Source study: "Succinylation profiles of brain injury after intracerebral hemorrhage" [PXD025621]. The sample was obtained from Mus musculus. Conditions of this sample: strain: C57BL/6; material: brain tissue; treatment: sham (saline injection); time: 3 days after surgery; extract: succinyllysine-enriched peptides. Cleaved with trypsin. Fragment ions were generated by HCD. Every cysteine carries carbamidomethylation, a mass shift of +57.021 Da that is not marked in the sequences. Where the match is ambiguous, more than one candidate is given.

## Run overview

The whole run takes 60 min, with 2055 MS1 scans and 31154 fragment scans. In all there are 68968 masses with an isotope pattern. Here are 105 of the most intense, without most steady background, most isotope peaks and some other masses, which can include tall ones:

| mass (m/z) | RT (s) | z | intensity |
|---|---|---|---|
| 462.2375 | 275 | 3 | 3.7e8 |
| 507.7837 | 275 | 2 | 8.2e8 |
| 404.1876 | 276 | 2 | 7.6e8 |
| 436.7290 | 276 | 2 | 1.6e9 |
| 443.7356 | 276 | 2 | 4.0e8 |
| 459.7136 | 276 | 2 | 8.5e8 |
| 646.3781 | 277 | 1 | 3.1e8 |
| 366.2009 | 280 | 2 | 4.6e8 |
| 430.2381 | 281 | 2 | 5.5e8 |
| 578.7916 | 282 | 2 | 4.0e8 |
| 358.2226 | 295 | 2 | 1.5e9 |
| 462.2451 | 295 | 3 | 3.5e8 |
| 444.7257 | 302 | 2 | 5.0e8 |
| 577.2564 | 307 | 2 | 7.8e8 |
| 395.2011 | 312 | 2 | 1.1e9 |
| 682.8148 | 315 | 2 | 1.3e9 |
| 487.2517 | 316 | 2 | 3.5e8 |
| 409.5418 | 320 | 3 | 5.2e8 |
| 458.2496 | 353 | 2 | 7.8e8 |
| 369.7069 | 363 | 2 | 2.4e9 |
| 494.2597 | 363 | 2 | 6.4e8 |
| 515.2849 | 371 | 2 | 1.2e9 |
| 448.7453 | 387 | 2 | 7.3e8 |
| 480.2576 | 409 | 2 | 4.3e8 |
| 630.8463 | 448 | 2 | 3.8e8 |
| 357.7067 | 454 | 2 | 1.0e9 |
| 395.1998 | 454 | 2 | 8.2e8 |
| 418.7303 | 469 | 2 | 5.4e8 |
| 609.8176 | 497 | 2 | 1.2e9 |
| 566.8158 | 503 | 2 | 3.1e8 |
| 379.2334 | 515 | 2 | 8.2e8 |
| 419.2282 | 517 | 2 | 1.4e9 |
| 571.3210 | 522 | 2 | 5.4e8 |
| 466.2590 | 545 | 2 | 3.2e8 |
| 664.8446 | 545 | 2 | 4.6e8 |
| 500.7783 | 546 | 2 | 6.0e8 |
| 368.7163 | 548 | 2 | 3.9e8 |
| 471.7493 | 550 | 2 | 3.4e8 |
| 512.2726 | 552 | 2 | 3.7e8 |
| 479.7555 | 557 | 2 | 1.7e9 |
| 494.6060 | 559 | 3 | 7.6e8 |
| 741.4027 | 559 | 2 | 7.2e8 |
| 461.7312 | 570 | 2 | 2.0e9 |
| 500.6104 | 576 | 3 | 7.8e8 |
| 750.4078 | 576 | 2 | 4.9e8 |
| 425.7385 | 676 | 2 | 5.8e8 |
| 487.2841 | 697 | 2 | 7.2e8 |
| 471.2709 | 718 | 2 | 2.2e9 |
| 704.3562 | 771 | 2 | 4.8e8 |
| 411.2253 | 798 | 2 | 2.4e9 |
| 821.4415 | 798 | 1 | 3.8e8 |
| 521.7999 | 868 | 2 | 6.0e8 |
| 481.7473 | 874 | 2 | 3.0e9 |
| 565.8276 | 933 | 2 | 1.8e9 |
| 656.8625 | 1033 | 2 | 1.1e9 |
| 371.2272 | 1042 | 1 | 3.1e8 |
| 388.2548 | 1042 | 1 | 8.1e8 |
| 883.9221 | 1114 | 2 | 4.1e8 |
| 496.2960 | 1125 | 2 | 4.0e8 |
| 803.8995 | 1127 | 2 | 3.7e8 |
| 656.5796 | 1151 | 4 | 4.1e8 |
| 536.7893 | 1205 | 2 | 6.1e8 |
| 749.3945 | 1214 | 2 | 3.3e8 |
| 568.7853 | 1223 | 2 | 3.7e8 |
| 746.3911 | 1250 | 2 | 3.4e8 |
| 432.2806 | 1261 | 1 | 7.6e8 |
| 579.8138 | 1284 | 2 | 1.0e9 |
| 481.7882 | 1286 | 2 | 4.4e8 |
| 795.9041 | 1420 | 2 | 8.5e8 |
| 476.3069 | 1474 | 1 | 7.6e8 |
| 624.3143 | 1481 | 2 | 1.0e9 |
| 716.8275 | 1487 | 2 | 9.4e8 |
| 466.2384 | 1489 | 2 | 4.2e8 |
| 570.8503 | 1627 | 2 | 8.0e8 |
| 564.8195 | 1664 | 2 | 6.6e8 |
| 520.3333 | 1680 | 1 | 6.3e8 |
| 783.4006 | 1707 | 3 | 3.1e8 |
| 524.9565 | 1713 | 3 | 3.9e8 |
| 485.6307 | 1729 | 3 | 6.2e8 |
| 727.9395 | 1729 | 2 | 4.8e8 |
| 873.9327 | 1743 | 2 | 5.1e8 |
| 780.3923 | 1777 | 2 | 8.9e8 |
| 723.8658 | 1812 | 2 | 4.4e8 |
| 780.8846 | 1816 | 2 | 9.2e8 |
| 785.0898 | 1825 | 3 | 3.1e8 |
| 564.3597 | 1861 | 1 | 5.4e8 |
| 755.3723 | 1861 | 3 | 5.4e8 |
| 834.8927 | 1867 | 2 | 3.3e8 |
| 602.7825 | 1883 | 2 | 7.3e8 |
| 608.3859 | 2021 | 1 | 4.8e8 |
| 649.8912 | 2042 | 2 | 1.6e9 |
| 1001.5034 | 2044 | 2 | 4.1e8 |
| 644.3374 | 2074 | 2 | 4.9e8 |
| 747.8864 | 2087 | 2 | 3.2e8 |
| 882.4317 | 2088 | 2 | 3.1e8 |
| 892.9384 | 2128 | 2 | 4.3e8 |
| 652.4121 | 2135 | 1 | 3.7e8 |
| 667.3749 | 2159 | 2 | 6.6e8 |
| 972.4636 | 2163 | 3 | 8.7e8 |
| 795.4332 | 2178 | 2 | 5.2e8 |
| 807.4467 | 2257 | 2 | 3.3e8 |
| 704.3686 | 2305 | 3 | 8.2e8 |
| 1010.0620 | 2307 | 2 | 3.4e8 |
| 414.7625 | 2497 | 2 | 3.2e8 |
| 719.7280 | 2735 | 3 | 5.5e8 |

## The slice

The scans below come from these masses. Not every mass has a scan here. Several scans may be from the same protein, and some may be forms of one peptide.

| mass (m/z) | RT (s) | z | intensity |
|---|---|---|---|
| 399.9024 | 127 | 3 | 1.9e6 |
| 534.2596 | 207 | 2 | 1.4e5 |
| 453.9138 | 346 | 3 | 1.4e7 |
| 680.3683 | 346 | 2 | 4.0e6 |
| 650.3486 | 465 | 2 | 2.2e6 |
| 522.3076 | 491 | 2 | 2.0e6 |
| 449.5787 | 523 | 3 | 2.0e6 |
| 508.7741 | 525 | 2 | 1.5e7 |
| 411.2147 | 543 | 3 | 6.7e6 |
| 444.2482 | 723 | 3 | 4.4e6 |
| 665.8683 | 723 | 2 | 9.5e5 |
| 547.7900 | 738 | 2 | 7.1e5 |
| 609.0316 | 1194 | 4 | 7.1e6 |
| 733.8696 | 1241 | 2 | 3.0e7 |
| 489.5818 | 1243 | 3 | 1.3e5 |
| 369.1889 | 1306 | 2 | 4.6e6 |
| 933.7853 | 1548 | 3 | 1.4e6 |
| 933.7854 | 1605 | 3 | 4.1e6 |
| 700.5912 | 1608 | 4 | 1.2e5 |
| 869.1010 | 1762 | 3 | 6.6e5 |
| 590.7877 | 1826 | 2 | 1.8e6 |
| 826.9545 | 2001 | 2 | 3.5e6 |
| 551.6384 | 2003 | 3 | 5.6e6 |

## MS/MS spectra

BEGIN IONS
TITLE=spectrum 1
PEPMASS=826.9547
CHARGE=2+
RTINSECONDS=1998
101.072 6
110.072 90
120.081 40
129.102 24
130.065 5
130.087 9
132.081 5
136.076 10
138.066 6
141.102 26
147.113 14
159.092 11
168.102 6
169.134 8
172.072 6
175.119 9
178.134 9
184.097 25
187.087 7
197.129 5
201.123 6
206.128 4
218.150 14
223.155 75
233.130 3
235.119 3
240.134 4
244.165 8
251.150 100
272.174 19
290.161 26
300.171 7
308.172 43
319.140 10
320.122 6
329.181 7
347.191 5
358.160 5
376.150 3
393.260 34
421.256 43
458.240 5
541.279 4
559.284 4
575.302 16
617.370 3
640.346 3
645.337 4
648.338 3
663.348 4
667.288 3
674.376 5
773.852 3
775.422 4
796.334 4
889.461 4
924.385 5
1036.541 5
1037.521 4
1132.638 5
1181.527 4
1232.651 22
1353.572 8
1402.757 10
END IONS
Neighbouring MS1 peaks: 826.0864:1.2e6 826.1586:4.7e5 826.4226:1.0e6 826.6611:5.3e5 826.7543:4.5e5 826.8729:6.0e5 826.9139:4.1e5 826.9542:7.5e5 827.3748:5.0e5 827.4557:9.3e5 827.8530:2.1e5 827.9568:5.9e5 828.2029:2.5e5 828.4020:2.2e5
Marked peaks: imm. H = 110.072, imm. F = 120.081, y1-H2O = 129.102, y1-NH3 = 130.087, y1 = 147.113, int. PV-CO = 169.134, int. PV = 197.129, y2-NH3 = 201.123, y2 = 218.150, a2 = 223.155, b2 = 251.150, b3-H2O = 290.161, b3 = 308.172, y3-H2O = 329.181, y3 = 347.191, int. K[Succinyl]E = 358.160, a4 = 393.260, b4 = 421.256, int. PVFN = 458.240, int. PVFNT = 559.284, y4 = 575.302, y5 = 674.376, y6 = 775.422, y7 = 889.461, y10 = 1232.651, y12 = 1402.757
Hits: {"HLGLPVFNTVK[Succinyl]EAK": "99%"}

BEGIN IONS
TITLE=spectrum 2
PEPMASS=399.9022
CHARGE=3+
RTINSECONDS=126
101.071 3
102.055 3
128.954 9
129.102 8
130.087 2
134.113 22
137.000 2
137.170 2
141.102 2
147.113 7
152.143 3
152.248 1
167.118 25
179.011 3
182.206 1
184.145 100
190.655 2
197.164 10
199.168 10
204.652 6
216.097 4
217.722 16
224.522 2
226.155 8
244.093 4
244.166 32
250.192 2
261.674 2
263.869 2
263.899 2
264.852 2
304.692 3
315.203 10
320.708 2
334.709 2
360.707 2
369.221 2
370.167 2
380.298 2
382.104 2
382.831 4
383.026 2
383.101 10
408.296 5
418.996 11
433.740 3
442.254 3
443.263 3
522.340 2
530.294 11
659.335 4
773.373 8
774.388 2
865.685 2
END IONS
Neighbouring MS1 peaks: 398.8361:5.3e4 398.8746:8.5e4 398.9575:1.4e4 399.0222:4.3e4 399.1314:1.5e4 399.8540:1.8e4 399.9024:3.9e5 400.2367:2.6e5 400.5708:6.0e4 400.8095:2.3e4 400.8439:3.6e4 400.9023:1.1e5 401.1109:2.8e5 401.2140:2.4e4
Marked peaks: none
Hits: unassigned

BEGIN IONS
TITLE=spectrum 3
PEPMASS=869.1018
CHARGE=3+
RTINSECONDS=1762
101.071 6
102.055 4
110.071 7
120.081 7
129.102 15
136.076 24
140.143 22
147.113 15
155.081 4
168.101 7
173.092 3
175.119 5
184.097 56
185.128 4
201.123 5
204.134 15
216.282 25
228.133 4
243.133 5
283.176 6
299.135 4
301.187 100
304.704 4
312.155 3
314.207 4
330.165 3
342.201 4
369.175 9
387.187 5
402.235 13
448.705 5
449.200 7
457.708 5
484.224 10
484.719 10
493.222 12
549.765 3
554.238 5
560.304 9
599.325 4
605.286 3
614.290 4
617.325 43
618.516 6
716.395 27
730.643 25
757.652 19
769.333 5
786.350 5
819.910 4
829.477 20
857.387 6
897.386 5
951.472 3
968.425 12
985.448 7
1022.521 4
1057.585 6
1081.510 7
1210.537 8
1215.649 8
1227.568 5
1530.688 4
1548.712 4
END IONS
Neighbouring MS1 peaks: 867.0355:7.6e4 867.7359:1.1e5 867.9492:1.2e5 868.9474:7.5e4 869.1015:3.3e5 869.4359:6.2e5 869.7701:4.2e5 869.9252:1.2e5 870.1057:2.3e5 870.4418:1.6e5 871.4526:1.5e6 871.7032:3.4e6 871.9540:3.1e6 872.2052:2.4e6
Marked peaks: a1 = 101.071, imm. E = 102.055, imm. H = 110.071, imm. F = 120.081, y1-H2O = 129.102, imm. Y = 136.076, y1 = 147.113, int. PG = 155.081, int. AL = 185.128, y2 = 204.134, int. LE = 243.133, y3-H2O = 283.176, y3 = 301.187, int. TK[Succinyl]-H2O = 312.155, int. K[Succinyl]L-CO = 314.207, int. TK[Succinyl] = 330.165, int. K[Succinyl]L = 342.201, int. GTK[Succinyl]-H2O = 369.175, int. GTK[Succinyl] = 387.187, y4 = 402.235, b8-H2O²⁺ = 448.705, b8-NH3²⁺ = 449.200, b8²⁺ = 457.708, b9-H2O²⁺ = 484.224, b9-NH3²⁺ = 484.719, b9²⁺ = 493.222, b10²⁺ = 549.765, b5-NH3 = 554.238, y6 = 560.304, b11-H2O²⁺ = 605.286, b11²⁺ = 614.290, y7 = 617.325, y8 = 716.395, b7-NH3 = 769.333, b7 = 786.350, y9 = 829.477, b8-NH3 = 897.386, b9-NH3 = 968.425, b9 = 985.448, y10 = 1057.585, b10-NH3 = 1081.510, b11-NH3 = 1210.537, y12 = 1215.649, b11 = 1227.568, b14-H2O = 1530.688, b14 = 1548.712
Hits: {"QGTFHSQQALEYGTK[Succinyl]LVGGTTPGK": "99%"}

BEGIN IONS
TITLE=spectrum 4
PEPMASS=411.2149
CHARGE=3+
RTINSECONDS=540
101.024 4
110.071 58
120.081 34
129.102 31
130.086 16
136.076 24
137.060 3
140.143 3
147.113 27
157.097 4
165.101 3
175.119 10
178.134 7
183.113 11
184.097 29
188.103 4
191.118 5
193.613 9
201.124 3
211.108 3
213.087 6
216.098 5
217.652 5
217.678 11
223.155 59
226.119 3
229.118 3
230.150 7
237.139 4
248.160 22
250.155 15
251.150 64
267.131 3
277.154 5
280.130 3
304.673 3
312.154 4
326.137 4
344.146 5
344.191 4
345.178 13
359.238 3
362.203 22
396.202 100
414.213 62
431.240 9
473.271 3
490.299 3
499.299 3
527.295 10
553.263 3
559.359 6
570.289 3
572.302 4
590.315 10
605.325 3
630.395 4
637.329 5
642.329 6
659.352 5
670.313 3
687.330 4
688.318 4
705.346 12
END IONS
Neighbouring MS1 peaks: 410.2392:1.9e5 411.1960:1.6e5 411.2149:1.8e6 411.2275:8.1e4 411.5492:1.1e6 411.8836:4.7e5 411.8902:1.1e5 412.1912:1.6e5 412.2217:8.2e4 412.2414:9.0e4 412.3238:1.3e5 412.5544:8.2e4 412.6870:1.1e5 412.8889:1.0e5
Marked peaks: imm. H = 110.071, y1-H2O = 129.102, y1-NH3 = 130.086, imm. Y = 136.076, y1 = 147.113, int. NT-CO = 188.103, int. ID-CO = 201.124, int. NT = 216.098, a2 = 223.155, int. ID = 229.118, y2-H2O = 230.150, y2 = 248.160, b2 = 251.150, int. IY = 277.154, int. DK[Succinyl] = 344.146, y3-H2O = 344.191, y3-NH3 = 345.178, y3 = 362.203, b3-H2O = 396.202, b3 = 414.213, a4 = 499.299, b4 = 527.295, y4-H2O = 572.302, y4 = 590.315, b5 = 642.329, y5-H2O = 687.330, y5-NH3 = 688.318, y5 = 705.346
Hits: {"HIYIDK[Succinyl]NTK": "99%"}

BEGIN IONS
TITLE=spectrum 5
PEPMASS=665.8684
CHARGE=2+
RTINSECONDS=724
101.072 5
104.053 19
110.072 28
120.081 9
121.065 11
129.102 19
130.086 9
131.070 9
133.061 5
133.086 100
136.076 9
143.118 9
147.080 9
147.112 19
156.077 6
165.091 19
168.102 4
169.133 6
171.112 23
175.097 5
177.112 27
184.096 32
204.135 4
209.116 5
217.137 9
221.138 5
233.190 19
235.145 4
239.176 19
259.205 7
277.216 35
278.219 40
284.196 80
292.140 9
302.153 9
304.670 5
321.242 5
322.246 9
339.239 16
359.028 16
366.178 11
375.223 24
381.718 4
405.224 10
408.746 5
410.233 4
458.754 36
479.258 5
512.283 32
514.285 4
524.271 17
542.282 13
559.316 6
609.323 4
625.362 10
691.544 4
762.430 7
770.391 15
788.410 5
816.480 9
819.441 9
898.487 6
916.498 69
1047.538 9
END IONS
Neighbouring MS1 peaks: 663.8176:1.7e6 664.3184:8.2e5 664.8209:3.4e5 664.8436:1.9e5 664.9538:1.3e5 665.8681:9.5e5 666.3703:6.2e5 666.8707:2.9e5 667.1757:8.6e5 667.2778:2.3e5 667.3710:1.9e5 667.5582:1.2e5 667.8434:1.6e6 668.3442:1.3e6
Marked peaks: imm. M = 104.053, imm. H = 110.072, y1-H2O = 129.102, y1-NH3 = 130.086, a2 = 143.118, y1 = 147.112, b2 = 171.112, b3 = 284.196, int. PGH = 292.140, int. GIM = 302.153, int. HK[Succinyl] = 366.178, y2 = 375.223, y5²⁺ = 381.718, int. PGHI = 405.224, b8²⁺ = 410.233, y7²⁺ = 458.754, int. IHK[Succinyl] = 479.258, b5 = 512.283, y8²⁺ = 524.271, int. PGHIH = 542.282, y10²⁺ = 609.323, y4 = 625.362, y5 = 762.430, int. PGHIHK[Succinyl] = 770.391, b8 = 819.441, y7 = 916.498, y8 = 1047.538
Hits: {"IGIMPGHIHK[Succinyl]K": "99%"}

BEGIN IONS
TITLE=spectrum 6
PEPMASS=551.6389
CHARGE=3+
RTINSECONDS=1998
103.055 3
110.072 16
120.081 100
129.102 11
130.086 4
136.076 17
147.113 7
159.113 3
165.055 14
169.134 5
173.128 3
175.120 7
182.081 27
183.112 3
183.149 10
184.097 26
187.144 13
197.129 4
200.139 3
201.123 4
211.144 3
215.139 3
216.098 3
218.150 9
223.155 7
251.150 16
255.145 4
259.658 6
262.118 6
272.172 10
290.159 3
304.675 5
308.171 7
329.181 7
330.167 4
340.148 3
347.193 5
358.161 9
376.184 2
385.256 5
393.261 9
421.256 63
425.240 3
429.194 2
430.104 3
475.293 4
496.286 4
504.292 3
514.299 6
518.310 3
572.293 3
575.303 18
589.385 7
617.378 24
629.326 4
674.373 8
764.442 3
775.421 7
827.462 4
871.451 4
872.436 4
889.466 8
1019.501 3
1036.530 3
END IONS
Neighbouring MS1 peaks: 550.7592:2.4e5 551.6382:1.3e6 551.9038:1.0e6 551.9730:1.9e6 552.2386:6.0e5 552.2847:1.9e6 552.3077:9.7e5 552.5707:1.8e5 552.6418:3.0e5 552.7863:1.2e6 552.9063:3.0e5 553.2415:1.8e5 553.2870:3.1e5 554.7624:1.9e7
The same neutral mass as scan 1, in a different charge state and at about the same time. Recurring here: scan 1's b4, y1, y2, y3, y4, y5, y6 and y7.
Marked peaks: imm. H = 110.072, imm. F = 120.081, y1-H2O = 129.102, y1-NH3 = 130.086, y1 = 147.113, int. PV-CO = 169.134, int. LP-CO = 183.149, int. PV = 197.129, y2-H2O = 200.139, y2-NH3 = 201.123, int. LP = 211.144, int. NT = 216.098, y2 = 218.150, a2 = 223.155, b2 = 251.150, b5²⁺ = 259.658, int. FN = 262.118, b3-H2O = 290.159, b3 = 308.171, y3-H2O = 329.181, y3-NH3 = 330.167, int. K[Succinyl]E-H2O = 340.148, y3 = 347.193, int. K[Succinyl]E = 358.161, a4 = 393.261, b4 = 421.256, b5 = 518.310, y4 = 575.303, a6 = 589.385, b6 = 617.378, y5 = 674.373, b7 = 764.442, y6 = 775.421, y7-H2O = 871.451, y7-NH3 = 872.436, y7 = 889.466, y8-NH3 = 1019.501, y8 = 1036.530
Hits: {"HLGLPVFNTVK[Succinyl]EAK": "99%"}

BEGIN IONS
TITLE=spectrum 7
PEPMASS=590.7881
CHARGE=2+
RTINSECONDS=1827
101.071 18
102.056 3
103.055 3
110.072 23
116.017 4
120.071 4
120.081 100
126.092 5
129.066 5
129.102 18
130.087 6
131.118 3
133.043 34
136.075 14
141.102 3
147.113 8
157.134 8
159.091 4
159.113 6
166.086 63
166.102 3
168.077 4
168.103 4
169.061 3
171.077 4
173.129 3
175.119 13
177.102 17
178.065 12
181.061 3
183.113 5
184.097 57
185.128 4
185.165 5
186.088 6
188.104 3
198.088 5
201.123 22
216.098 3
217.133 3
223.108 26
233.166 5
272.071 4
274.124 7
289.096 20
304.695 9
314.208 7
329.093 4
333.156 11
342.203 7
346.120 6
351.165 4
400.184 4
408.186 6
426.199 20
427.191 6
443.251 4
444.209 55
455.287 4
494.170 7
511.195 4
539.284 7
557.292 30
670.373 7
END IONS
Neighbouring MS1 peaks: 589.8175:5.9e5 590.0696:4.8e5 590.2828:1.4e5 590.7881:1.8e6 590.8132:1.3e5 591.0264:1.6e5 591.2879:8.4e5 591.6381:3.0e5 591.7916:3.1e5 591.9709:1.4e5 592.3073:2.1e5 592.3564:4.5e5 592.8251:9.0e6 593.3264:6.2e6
Marked peaks: imm. Q = 101.071, imm. F = 120.081, imm. C(cam) = 133.043, y1 = 166.086, int. QG = 186.088, a2 = 188.104, b2-H2O = 198.088, b2 = 216.098, y2 = 223.108, int. IC = 274.124, int. CQ = 289.096, int. K[Succinyl]I-CO = 314.208, y3-H2O = 333.156, int. K[Succinyl]I = 342.203, int. CQG = 346.120, y3 = 351.165, b3-H2O = 426.199, int. TK[Succinyl]I = 443.251, b3 = 444.209, int. K[Succinyl]II = 455.287, y4-NH3 = 494.170, y4 = 511.195, b4-H2O = 539.284, b4 = 557.292, b5 = 670.373
Hits: {"NTK[Succinyl]IICQGF": "90%"}

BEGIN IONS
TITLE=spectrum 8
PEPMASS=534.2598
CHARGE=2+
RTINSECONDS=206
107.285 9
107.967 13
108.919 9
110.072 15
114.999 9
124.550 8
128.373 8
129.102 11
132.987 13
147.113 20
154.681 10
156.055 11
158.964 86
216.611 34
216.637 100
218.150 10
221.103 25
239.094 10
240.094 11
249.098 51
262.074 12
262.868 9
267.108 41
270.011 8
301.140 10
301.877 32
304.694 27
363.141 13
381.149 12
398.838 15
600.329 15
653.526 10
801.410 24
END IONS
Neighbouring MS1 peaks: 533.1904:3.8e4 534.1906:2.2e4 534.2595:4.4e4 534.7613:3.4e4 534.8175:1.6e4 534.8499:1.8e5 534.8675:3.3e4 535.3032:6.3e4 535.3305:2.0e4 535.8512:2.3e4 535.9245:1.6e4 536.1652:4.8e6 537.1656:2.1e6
Marked peaks: imm. H = 110.072, y1-H2O = 129.102, y1 = 147.113, y2 = 218.150, b2-H2O = 249.098, b2 = 267.108, b3-H2O = 363.141, b3 = 381.149, y5 = 600.329, y7 = 801.410
Hits: {"EHNSGPK[Succinyl]AK": "90%"}

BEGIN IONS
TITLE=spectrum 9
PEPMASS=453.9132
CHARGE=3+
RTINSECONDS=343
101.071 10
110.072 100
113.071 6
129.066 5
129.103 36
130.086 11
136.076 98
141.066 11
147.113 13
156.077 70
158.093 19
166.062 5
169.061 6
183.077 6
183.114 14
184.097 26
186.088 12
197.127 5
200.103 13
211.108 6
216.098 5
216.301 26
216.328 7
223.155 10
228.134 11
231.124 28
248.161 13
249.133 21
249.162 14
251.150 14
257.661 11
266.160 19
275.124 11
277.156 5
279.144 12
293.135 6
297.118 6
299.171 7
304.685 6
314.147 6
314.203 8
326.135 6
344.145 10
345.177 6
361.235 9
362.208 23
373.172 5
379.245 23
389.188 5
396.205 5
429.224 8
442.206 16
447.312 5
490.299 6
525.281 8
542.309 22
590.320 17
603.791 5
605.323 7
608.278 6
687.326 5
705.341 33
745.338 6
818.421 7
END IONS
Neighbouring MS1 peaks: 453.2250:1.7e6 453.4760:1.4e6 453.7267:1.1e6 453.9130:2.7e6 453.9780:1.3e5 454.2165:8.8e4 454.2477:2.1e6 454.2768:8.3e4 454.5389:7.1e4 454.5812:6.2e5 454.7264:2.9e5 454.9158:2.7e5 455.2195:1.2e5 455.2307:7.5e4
Relative to scan 4, this peptide measures about 128.09 Da heavier. Recurring here: that scan's y1, y2, y3, y4 and y5. Moved by the same mass: that scan's b2 to 379.245 (b3 here), b3 to 542.309 (b4 here).
Marked peaks: imm. H = 110.072, y1-H2O = 129.103, y1-NH3 = 130.086, imm. Y = 136.076, y1 = 147.113, int. NT = 216.098, int. HI-CO = 223.155, y2 = 248.161, b2-NH3 = 249.133, int. IY-CO = 249.162, int. HI = 251.150, b2 = 266.160, int. IY = 277.156, int. DK[Succinyl] = 344.145, y3-NH3 = 345.177, b3-H2O = 361.235, y3 = 362.208, b3 = 379.245, b4-NH3 = 525.281, b4 = 542.309, y4 = 590.320, y5-H2O = 687.326, y5 = 705.341, y6 = 818.421
Hits: {"KHIYIDK[Succinyl]NTK": "99%"}

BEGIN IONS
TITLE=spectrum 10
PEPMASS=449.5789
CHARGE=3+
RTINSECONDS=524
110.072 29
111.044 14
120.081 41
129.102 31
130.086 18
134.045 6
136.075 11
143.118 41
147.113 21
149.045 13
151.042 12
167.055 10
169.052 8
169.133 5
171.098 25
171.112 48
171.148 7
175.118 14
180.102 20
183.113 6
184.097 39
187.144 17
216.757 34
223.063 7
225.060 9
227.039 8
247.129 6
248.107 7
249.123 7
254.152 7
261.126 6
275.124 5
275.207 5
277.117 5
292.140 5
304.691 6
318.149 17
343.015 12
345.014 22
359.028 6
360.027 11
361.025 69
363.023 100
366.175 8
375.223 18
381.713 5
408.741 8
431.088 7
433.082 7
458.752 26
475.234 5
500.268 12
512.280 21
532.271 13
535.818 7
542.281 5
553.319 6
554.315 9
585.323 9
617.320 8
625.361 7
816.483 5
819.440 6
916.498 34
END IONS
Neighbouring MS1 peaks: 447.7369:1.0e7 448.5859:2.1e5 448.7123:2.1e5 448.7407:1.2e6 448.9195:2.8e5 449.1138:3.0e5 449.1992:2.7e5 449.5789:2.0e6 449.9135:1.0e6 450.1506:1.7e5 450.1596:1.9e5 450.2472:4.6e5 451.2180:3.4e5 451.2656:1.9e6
Against scan 5, this peptide measures about 15.99 Da heavier. Recurring here: that scan's b2, y1, y2, y4, y5²⁺, y7 and y7²⁺. Moved by the same mass, divided by the ion's charge: that scan's y8²⁺ to 532.271, y10²⁺ to 617.320.
Marked peaks: imm. H = 110.072, y1-H2O = 129.102, y1-NH3 = 130.086, a2 = 143.118, y1 = 147.113, b2 = 171.112, int. PGH = 292.140, int. GIM[Oxidation] = 318.149, y2 = 375.223, y5²⁺ = 381.713, y7²⁺ = 458.752, y8-CH4SO²⁺ = 500.268, y3 = 512.280, y8²⁺ = 532.271, int. PGHIH = 542.281, y10-CH4SO²⁺ = 585.323, y10²⁺ = 617.320, y4 = 625.361, y6 = 819.440, y7 = 916.498
Hits: {"IGIM[Oxidation]PGHIHK[Succinyl]K": "99%"}

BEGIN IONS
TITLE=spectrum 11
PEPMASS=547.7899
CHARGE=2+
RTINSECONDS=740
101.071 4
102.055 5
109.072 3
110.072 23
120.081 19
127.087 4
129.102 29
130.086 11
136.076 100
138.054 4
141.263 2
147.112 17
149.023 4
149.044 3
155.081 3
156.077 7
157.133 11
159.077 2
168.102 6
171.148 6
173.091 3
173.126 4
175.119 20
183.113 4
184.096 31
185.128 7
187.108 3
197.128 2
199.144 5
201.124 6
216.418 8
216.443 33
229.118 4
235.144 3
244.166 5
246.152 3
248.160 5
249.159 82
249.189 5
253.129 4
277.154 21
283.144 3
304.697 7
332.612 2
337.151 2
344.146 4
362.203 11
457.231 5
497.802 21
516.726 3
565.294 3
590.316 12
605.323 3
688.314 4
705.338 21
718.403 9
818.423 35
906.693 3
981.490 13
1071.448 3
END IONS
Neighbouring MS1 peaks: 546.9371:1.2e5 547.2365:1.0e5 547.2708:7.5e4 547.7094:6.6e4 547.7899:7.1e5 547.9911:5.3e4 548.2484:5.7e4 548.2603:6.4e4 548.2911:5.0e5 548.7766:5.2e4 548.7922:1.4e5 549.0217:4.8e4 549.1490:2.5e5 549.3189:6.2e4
Against scan 4, this peptide measures about 137.06 Da lighter. Shared peaks include that scan's y1, y2, y3, y4 and y5. Shifted by that mass: that scan's b3 to 277.154 (b2 here).
Marked peaks: y1-H2O = 129.102, y1-NH3 = 130.086, imm. Y = 136.076, y1 = 147.112, int. ID-CO = 201.124, int. ID = 229.118, y2 = 248.160, a2 = 249.159, b2 = 277.154, int. DK[Succinyl] = 344.146, y3 = 362.203, int. IDK[Succinyl] = 457.231, y4 = 590.316, y5-NH3 = 688.314, y5 = 705.338, y6 = 818.423, y7 = 981.490
Hits: {"IYIDK[Succinyl]NTK": "90%"}

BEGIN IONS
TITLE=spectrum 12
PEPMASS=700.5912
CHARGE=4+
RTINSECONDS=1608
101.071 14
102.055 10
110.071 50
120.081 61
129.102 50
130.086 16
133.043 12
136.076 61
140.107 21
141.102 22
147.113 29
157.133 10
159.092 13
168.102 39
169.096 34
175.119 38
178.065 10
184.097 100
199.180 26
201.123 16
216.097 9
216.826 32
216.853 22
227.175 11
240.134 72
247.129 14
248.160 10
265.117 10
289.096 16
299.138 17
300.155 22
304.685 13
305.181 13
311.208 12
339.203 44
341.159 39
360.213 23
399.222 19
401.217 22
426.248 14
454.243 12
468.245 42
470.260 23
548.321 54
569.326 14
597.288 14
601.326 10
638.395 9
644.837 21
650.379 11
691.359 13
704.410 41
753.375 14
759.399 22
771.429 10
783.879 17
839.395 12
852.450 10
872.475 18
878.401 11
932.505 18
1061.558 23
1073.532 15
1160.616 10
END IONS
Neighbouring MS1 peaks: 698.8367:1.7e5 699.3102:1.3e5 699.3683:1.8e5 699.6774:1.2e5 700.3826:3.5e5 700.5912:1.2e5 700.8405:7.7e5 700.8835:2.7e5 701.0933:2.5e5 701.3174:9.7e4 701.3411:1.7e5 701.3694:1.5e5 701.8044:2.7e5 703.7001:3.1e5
Marked peaks: imm. Q = 101.071, imm. E = 102.055, imm. H = 110.071, imm. F = 120.081, y1-H2O = 129.102, y1-NH3 = 130.086, imm. C(cam) = 133.043, imm. Y = 136.076, y1 = 147.113, a2 = 199.180, b2 = 227.175, y2 = 248.160, y3 = 305.181, y4 = 468.245, y5 = 597.288, y14²⁺ = 783.879, y15-NH3²⁺ = 839.395
Hits: {"IICQGFTGK[Succinyl]QGTFHSQQALEYGTK": "90%"}

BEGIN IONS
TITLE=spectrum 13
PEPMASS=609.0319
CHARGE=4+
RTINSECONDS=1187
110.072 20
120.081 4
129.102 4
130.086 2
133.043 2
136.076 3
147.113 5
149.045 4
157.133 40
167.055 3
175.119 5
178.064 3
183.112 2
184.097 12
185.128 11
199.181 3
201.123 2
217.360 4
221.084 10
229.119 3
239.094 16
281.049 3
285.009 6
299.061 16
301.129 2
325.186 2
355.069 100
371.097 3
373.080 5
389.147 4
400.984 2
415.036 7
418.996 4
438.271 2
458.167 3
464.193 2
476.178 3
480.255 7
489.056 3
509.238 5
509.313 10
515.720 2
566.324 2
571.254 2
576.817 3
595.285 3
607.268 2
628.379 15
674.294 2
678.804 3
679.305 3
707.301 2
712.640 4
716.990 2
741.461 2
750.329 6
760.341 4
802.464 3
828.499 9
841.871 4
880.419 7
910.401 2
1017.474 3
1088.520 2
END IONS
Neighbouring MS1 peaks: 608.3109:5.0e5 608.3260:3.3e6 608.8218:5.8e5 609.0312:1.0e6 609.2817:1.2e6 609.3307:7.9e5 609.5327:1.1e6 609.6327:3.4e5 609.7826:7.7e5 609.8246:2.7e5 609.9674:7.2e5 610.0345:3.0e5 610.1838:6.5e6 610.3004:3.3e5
Marked peaks: none
Hits: unidentified

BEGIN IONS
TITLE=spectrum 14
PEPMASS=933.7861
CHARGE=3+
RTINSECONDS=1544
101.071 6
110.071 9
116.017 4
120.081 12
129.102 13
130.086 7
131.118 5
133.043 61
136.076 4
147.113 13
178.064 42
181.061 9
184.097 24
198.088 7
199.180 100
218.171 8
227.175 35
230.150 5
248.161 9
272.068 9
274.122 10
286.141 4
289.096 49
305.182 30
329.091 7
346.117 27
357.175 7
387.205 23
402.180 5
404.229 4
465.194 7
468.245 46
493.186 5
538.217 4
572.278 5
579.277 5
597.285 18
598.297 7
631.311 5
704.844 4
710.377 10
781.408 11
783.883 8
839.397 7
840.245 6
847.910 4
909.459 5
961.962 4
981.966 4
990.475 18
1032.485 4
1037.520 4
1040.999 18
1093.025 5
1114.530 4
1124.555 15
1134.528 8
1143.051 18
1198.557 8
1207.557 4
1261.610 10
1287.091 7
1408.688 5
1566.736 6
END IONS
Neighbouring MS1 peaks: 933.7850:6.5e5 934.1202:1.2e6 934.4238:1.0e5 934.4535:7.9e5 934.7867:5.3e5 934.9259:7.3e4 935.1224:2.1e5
The same neutral mass as scan 12, at another charge. Shared peaks include scan 12's b2, y1, y2, y3, y4, y5 and y14²⁺.
Marked peaks: imm. Q = 101.071, imm. H = 110.071, imm. F = 120.081, y1-H2O = 129.102, y1-NH3 = 130.086, imm. C(cam) = 133.043, imm. Y = 136.076, y1 = 147.113, a2 = 199.180, b2 = 227.175, y2-H2O = 230.150, y2 = 248.161, int. IC = 274.122, int. GK[Succinyl] = 286.141, int. CQ = 289.096, y3 = 305.182, int. CQG = 346.117, int. K[Succinyl]Q = 357.175, b3 = 387.205, int. ICQ = 402.180, y4 = 468.245, int. CQGF = 493.186, b5 = 572.278, y5-H2O = 579.277, y5 = 597.285, y11²⁺ = 631.311, y12²⁺ = 704.844, y6 = 710.377, y7 = 781.408, y14²⁺ = 783.883, y15-NH3²⁺ = 839.397, y15²⁺ = 847.910, y8 = 909.459, y16²⁺ = 961.962, y17-NH3²⁺ = 981.966, y17²⁺ = 990.475, y18-NH3²⁺ = 1032.485, y9 = 1037.520, y18²⁺ = 1040.999, b19-H2O²⁺ = 1093.025, y19²⁺ = 1114.530, y10 = 1124.555, y20-NH3²⁺ = 1134.528, y20²⁺ = 1143.051, y21-NH3²⁺ = 1198.557, y11 = 1261.610, y22²⁺ = 1287.091, y12 = 1408.688, y14 = 1566.736
Hits: {"IICQGFTGK[Succinyl]QGTFHSQQALEYGTK": "99%"}

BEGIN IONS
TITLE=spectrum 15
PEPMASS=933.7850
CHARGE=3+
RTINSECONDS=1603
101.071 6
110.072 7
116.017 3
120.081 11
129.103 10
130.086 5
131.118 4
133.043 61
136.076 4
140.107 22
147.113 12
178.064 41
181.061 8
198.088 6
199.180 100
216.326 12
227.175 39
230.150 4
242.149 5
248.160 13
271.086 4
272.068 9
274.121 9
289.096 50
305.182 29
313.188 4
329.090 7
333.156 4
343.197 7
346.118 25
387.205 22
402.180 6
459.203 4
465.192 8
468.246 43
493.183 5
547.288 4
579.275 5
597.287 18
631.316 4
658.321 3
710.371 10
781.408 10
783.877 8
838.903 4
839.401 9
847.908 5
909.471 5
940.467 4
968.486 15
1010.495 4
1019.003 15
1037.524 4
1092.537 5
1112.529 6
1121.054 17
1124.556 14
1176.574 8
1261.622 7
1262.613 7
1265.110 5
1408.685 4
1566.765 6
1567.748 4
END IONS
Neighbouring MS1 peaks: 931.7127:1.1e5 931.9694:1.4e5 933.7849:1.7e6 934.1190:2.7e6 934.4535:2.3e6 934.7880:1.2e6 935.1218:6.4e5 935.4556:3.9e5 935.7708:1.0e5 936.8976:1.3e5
Same neutral mass as scan 12, in a different charge state and at about the same time. Shared peaks include that scan's b2, y1, y2, y3, y4, y5 and y14²⁺.
Marked peaks: imm. Q = 101.071, imm. H = 110.072, imm. F = 120.081, y1-H2O = 129.103, y1-NH3 = 130.086, imm. C(cam) = 133.043, imm. Y = 136.076, y1 = 147.113, a2 = 199.180, b2 = 227.175, y2-H2O = 230.150, y2 = 248.160, int. IC = 274.121, int. CQ = 289.096, y3 = 305.182, int. QAL = 313.188, int. QGF = 333.156, int. CQG = 346.118, b3 = 387.205, int. ICQ = 402.180, int. ICQG = 459.203, y4 = 468.246, int. CQGF = 493.183, y5-H2O = 579.275, y5 = 597.287, y11²⁺ = 631.316, y6 = 710.371, y7 = 781.408, y14²⁺ = 783.877, y15-H2O²⁺ = 838.903, y15-NH3²⁺ = 839.401, y15²⁺ = 847.908, y8 = 909.471, y9 = 1037.524, y10 = 1124.556, y11 = 1261.622, y12 = 1408.685, y14 = 1566.765
Hits: {"IICQGFTGK[Succinyl]QGTFHSQQALEYGTK": "99%"}

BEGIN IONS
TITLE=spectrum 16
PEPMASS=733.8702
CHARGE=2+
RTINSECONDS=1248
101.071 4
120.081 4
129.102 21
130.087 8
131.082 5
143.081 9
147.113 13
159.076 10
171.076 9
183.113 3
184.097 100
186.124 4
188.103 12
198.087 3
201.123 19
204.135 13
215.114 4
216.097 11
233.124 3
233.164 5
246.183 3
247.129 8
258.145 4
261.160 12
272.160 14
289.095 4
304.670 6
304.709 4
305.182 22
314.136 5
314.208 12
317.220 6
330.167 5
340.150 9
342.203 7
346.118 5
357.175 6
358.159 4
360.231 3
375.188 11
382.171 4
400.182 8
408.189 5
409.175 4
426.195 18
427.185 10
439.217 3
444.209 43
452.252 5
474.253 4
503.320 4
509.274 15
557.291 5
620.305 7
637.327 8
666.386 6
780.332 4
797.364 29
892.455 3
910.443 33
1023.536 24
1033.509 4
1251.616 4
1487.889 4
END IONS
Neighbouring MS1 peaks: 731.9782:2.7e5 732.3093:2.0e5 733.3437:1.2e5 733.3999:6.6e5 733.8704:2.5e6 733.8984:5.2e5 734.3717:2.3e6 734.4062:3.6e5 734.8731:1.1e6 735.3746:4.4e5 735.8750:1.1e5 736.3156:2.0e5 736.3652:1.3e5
Against scan 7, this peptide measures about 286.16 Da heavier. Shared peaks include that scan's b2, b3 and b4. Shifted by that mass: that scan's y1 to 452.252 (y4 here), y2 to 509.274 (y5 here), y3 to 637.327 (y6 here), y4 to 797.364 (y7 here).
Marked peaks: imm. Q = 101.071, imm. F = 120.081, y1-H2O = 129.102, y1-NH3 = 130.087, int. TG-CO = 131.082, y1 = 147.113, int. TG = 159.076, y2-H2O = 186.124, a2 = 188.103, b2-H2O = 198.087, y2 = 204.135, b2 = 216.097, int. CQ = 289.095, y3 = 305.182, int. K[Succinyl]I-CO = 314.208, int. TK[Succinyl] = 330.167, int. K[Succinyl]I = 342.203, int. CQG = 346.118, b3-H2O = 426.195, b3-NH3 = 427.185, b3 = 444.209, y4 = 452.252, y5 = 509.274, b4 = 557.291, y6-NH3 = 620.305, y6 = 637.327, y7-NH3 = 780.332, y7 = 797.364, y8 = 910.443, y9 = 1023.536, y10 = 1251.616
Hits: {"NTK[Succinyl]IICQGFTGK": "99%"}

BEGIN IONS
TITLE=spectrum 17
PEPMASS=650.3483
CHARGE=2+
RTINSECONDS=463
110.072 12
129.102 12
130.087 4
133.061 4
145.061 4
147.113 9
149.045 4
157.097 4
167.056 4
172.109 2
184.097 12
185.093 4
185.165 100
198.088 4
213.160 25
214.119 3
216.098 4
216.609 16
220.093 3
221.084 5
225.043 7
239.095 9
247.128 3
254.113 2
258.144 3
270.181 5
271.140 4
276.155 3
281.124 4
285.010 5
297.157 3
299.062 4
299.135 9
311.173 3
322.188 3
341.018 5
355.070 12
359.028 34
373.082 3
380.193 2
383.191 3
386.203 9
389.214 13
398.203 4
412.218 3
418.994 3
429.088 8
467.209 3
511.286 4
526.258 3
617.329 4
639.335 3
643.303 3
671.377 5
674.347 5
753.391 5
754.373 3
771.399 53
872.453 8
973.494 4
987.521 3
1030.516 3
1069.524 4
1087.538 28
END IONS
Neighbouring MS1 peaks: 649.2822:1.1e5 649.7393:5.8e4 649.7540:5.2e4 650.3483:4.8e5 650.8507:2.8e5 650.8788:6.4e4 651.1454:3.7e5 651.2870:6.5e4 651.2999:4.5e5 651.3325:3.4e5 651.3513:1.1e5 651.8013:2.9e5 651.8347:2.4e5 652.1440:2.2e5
Marked peaks: y1-H2O = 129.102, y1-NH3 = 130.087, y1 = 147.113, int. VG = 157.097, a2 = 185.165, int. GGT-H2O = 198.088, b2 = 213.160, int. VGG = 214.119, int. GGT = 216.098, y2-NH3 = 258.144, b3 = 270.181, int. PGK[Succinyl] = 383.191, y7²⁺ = 386.203, y4 = 389.214, b6-H2O = 511.286, y5 = 617.329, y6 = 674.347, y7-NH3 = 754.373, y7 = 771.399, y8 = 872.453, y9 = 973.494, y10 = 1030.516, y11-H2O = 1069.524, y11 = 1087.538
Hits: {"LVGGTTPGK[Succinyl]GGQK": "99%"}

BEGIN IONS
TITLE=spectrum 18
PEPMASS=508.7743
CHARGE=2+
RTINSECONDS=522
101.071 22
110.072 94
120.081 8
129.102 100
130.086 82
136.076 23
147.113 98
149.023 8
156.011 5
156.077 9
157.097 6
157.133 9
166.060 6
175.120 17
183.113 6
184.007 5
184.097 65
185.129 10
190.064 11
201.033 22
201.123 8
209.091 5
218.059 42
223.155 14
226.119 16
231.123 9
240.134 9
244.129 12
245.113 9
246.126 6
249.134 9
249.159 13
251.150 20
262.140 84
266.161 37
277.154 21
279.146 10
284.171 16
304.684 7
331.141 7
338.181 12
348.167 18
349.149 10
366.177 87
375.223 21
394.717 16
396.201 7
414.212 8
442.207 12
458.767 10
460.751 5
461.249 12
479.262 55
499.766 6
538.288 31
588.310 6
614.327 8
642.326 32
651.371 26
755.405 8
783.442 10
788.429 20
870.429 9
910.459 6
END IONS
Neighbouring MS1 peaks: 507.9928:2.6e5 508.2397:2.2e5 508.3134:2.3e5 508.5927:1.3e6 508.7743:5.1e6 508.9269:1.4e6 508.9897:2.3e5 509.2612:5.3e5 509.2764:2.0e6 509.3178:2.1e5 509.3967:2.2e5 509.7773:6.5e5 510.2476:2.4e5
Marked peaks: imm. H = 110.072, y1-H2O = 129.102, y1-NH3 = 130.086, imm. Y = 136.076, y1 = 147.113, a1 = 201.123, int. HI-CO = 223.155, y2-H2O = 244.129, y2-NH3 = 245.113, int. IY-CO = 249.159, int. HI = 251.150, y2 = 262.140, int. IY = 277.154, a2 = 338.181, b2-H2O = 348.167, b2-NH3 = 349.149, b2 = 366.177, y3 = 375.223, y6²⁺ = 394.717, int. HIY = 414.212, b3-H2O = 461.249, b3 = 479.262, precursor-H2O²⁺ = 499.766, y4 = 538.288, a4 = 614.327, b4 = 642.326, y5 = 651.371, b5 = 755.405, y6 = 788.429, b6 = 870.429
Hits: {"K[Succinyl]HIYIDK": "99%"}

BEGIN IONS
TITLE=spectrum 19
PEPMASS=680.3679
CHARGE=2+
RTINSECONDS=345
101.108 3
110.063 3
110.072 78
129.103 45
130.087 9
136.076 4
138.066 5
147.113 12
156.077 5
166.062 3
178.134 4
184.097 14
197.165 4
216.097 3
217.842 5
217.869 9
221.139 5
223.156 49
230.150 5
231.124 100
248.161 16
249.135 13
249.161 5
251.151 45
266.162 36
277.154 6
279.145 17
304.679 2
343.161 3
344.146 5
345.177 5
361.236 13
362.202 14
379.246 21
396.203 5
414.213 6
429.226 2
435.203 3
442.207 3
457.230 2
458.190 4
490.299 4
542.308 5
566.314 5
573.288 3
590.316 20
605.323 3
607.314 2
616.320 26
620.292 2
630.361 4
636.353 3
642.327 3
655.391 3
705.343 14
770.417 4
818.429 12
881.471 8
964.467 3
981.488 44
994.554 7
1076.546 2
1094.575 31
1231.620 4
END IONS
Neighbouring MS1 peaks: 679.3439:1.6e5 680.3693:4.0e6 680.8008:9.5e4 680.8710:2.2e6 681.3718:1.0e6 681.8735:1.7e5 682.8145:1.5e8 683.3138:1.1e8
The same neutral mass as scan 9, in a different charge state and at about the same time. The peaks in common include scan 9's b3, b4, y1, y2, y3, y4, y5 and y6.
Marked peaks: a1 = 101.108, imm. H = 110.072, y1-H2O = 129.103, y1-NH3 = 130.087, imm. Y = 136.076, y1 = 147.113, int. NT = 216.097, int. HI-CO = 223.156, y2-H2O = 230.150, y2 = 248.161, b2-NH3 = 249.135, int. IY-CO = 249.161, int. HI = 251.151, b2 = 266.162, int. IY = 277.154, int. K[Succinyl]N = 343.161, int. DK[Succinyl] = 344.146, y3-NH3 = 345.177, b3-H2O = 361.236, y3 = 362.202, b3 = 379.246, int. HIY = 414.213, int. IDK[Succinyl] = 457.230, int. DK[Succinyl]N = 458.190, b4 = 542.308, y4-NH3 = 573.288, y4 = 590.316, b9²⁺ = 607.314, y9²⁺ = 616.320, int. YIDK[Succinyl] = 620.292, b5 = 655.391, y5 = 705.343, b6 = 770.417, y6 = 818.429, y7-NH3 = 964.467, y7 = 981.488, y8 = 1094.575
Hits: {"KHIYIDK[Succinyl]NTK": "99%"}

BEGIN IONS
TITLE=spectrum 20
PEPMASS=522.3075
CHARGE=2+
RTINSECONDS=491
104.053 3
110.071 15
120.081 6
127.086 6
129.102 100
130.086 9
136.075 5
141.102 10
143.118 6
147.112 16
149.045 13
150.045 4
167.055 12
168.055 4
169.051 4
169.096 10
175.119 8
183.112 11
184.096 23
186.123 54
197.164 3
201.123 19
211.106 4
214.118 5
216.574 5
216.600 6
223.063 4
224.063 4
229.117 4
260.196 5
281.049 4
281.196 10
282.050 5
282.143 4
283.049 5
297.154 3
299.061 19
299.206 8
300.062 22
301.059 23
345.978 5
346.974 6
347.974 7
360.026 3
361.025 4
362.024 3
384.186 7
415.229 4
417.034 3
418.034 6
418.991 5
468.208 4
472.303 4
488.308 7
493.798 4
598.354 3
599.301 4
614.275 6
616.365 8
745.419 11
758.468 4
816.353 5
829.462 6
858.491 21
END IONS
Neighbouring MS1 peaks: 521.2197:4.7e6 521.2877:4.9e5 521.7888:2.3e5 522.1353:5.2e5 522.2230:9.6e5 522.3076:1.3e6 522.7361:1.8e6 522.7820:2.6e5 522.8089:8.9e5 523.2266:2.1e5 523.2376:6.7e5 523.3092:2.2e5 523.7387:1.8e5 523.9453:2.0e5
Marked peaks: y1-H2O = 129.102, y1-NH3 = 130.086, y1 = 147.112, b2-NH3 = 169.096, b2 = 186.123, y2 = 260.196, b3-H2O = 281.196, b3 = 299.206, y3 = 488.308, y7²⁺ = 493.798, y4-H2O = 598.354, int. LEQK[Succinyl] = 599.301, y4 = 616.365, y6 = 858.491
Hits: {"GKLEQK[Succinyl]LK": "99%"}

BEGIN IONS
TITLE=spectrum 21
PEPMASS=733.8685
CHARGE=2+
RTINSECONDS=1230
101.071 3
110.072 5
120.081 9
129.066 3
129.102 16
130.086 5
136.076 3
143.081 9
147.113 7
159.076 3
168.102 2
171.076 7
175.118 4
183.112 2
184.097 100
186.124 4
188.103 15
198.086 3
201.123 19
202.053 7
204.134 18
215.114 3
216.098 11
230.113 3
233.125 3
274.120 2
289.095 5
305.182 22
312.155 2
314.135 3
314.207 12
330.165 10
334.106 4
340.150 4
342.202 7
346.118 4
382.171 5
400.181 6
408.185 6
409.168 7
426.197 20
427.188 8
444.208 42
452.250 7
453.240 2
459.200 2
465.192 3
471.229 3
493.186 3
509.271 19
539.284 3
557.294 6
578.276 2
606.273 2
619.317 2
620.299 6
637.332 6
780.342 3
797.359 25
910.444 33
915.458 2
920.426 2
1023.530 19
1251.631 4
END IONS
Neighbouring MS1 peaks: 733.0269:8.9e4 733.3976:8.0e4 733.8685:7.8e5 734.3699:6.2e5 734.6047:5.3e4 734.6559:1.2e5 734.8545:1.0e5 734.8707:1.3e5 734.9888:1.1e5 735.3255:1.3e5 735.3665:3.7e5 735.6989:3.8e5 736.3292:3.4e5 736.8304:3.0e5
Same precursor as scan 16 and at about the same time. The peaks in common include that scan's y3, y4, y5, y6, y7, y8, y9 and y10.
Marked peaks: imm. Q = 101.071, imm. F = 120.081, y1-H2O = 129.102, y1-NH3 = 130.086, y1 = 147.113, int. TG = 159.076, y2-H2O = 186.124, a2 = 188.103, b2-H2O = 198.086, y2 = 204.134, b2 = 216.098, int. IC = 274.120, int. CQ = 289.095, y3 = 305.182, int. TK[Succinyl]-H2O = 312.155, int. K[Succinyl]I-CO = 314.207, int. TK[Succinyl] = 330.165, int. K[Succinyl]I = 342.202, int. CQG = 346.118, b3-H2O = 426.197, b3 = 444.208, y4 = 452.250, int. ICQG = 459.200, int. CQGF = 493.186, y5 = 509.271, b4-H2O = 539.284, b4 = 557.294, y6-H2O = 619.317, y6-NH3 = 620.299, y6 = 637.332, y7 = 797.359, y8 = 910.444, y9 = 1023.530, y10 = 1251.631
Hits: {"NTK[Succinyl]IICQGFTGK": "99%"}

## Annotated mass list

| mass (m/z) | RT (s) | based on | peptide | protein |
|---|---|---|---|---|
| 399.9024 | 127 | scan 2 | unknown | - |
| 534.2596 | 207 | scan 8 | EHNSGPK[Succinyl]AK | Suclg1 |
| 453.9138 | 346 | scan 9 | KHIYIDK[Succinyl]NTK | Suclg1 |
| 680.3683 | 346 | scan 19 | KHIYIDK[Succinyl]NTK | Suclg1 |
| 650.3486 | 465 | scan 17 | LVGGTTPGK[Succinyl]GGQK | Suclg1 |
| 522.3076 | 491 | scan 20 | GKLEQK[Succinyl]LK | Ncald (or a close relative) |
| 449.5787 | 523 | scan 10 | IGIM[Oxidation]PGHIHK[Succinyl]K | Suclg1 |
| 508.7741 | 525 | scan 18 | K[Succinyl]HIYIDK | Suclg1 |
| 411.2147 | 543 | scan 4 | HIYIDK[Succinyl]NTK | Suclg1 |
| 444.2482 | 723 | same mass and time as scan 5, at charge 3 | IGIMPGHIHK[Succinyl]K | Suclg1 |
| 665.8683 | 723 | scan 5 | IGIMPGHIHK[Succinyl]K | Suclg1 |
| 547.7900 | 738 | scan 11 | IYIDK[Succinyl]NTK | Suclg1 |
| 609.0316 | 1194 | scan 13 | unknown | - |
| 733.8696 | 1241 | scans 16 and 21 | NTK[Succinyl]IICQGFTGK | Suclg1 |
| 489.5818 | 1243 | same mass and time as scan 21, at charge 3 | NTK[Succinyl]IICQGFTGK | Suclg1 |
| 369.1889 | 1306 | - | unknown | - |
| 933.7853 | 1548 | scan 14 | IICQGFTGK[Succinyl]QGTFHSQQALEYGTK | Suclg1 |
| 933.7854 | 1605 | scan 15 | IICQGFTGK[Succinyl]QGTFHSQQALEYGTK | Suclg1 |
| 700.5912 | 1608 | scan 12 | IICQGFTGK[Succinyl]QGTFHSQQALEYGTK | Suclg1 |
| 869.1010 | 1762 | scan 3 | QGTFHSQQALEYGTK[Succinyl]LVGGTTPGK | Suclg1 |
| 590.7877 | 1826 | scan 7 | NTK[Succinyl]IICQGF | Suclg1 |
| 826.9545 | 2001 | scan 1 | HLGLPVFNTVK[Succinyl]EAK | Suclg1 |
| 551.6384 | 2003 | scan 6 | HLGLPVFNTVK[Succinyl]EAK | Suclg1 |

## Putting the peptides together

- Scans 1, 3, 4, 5, 6, 7, 8, 9, 10, 11, 12, 14, 15, 16, 17, 18, 19 and 21: 12 peptides of Succinate--CoA ligase [ADP/GDP-forming] subunit alpha, mitochondrial (Suclg1, Q9WUM5). These scans cover residues 48-108, 183-193 and 272-280 of its 346 residues.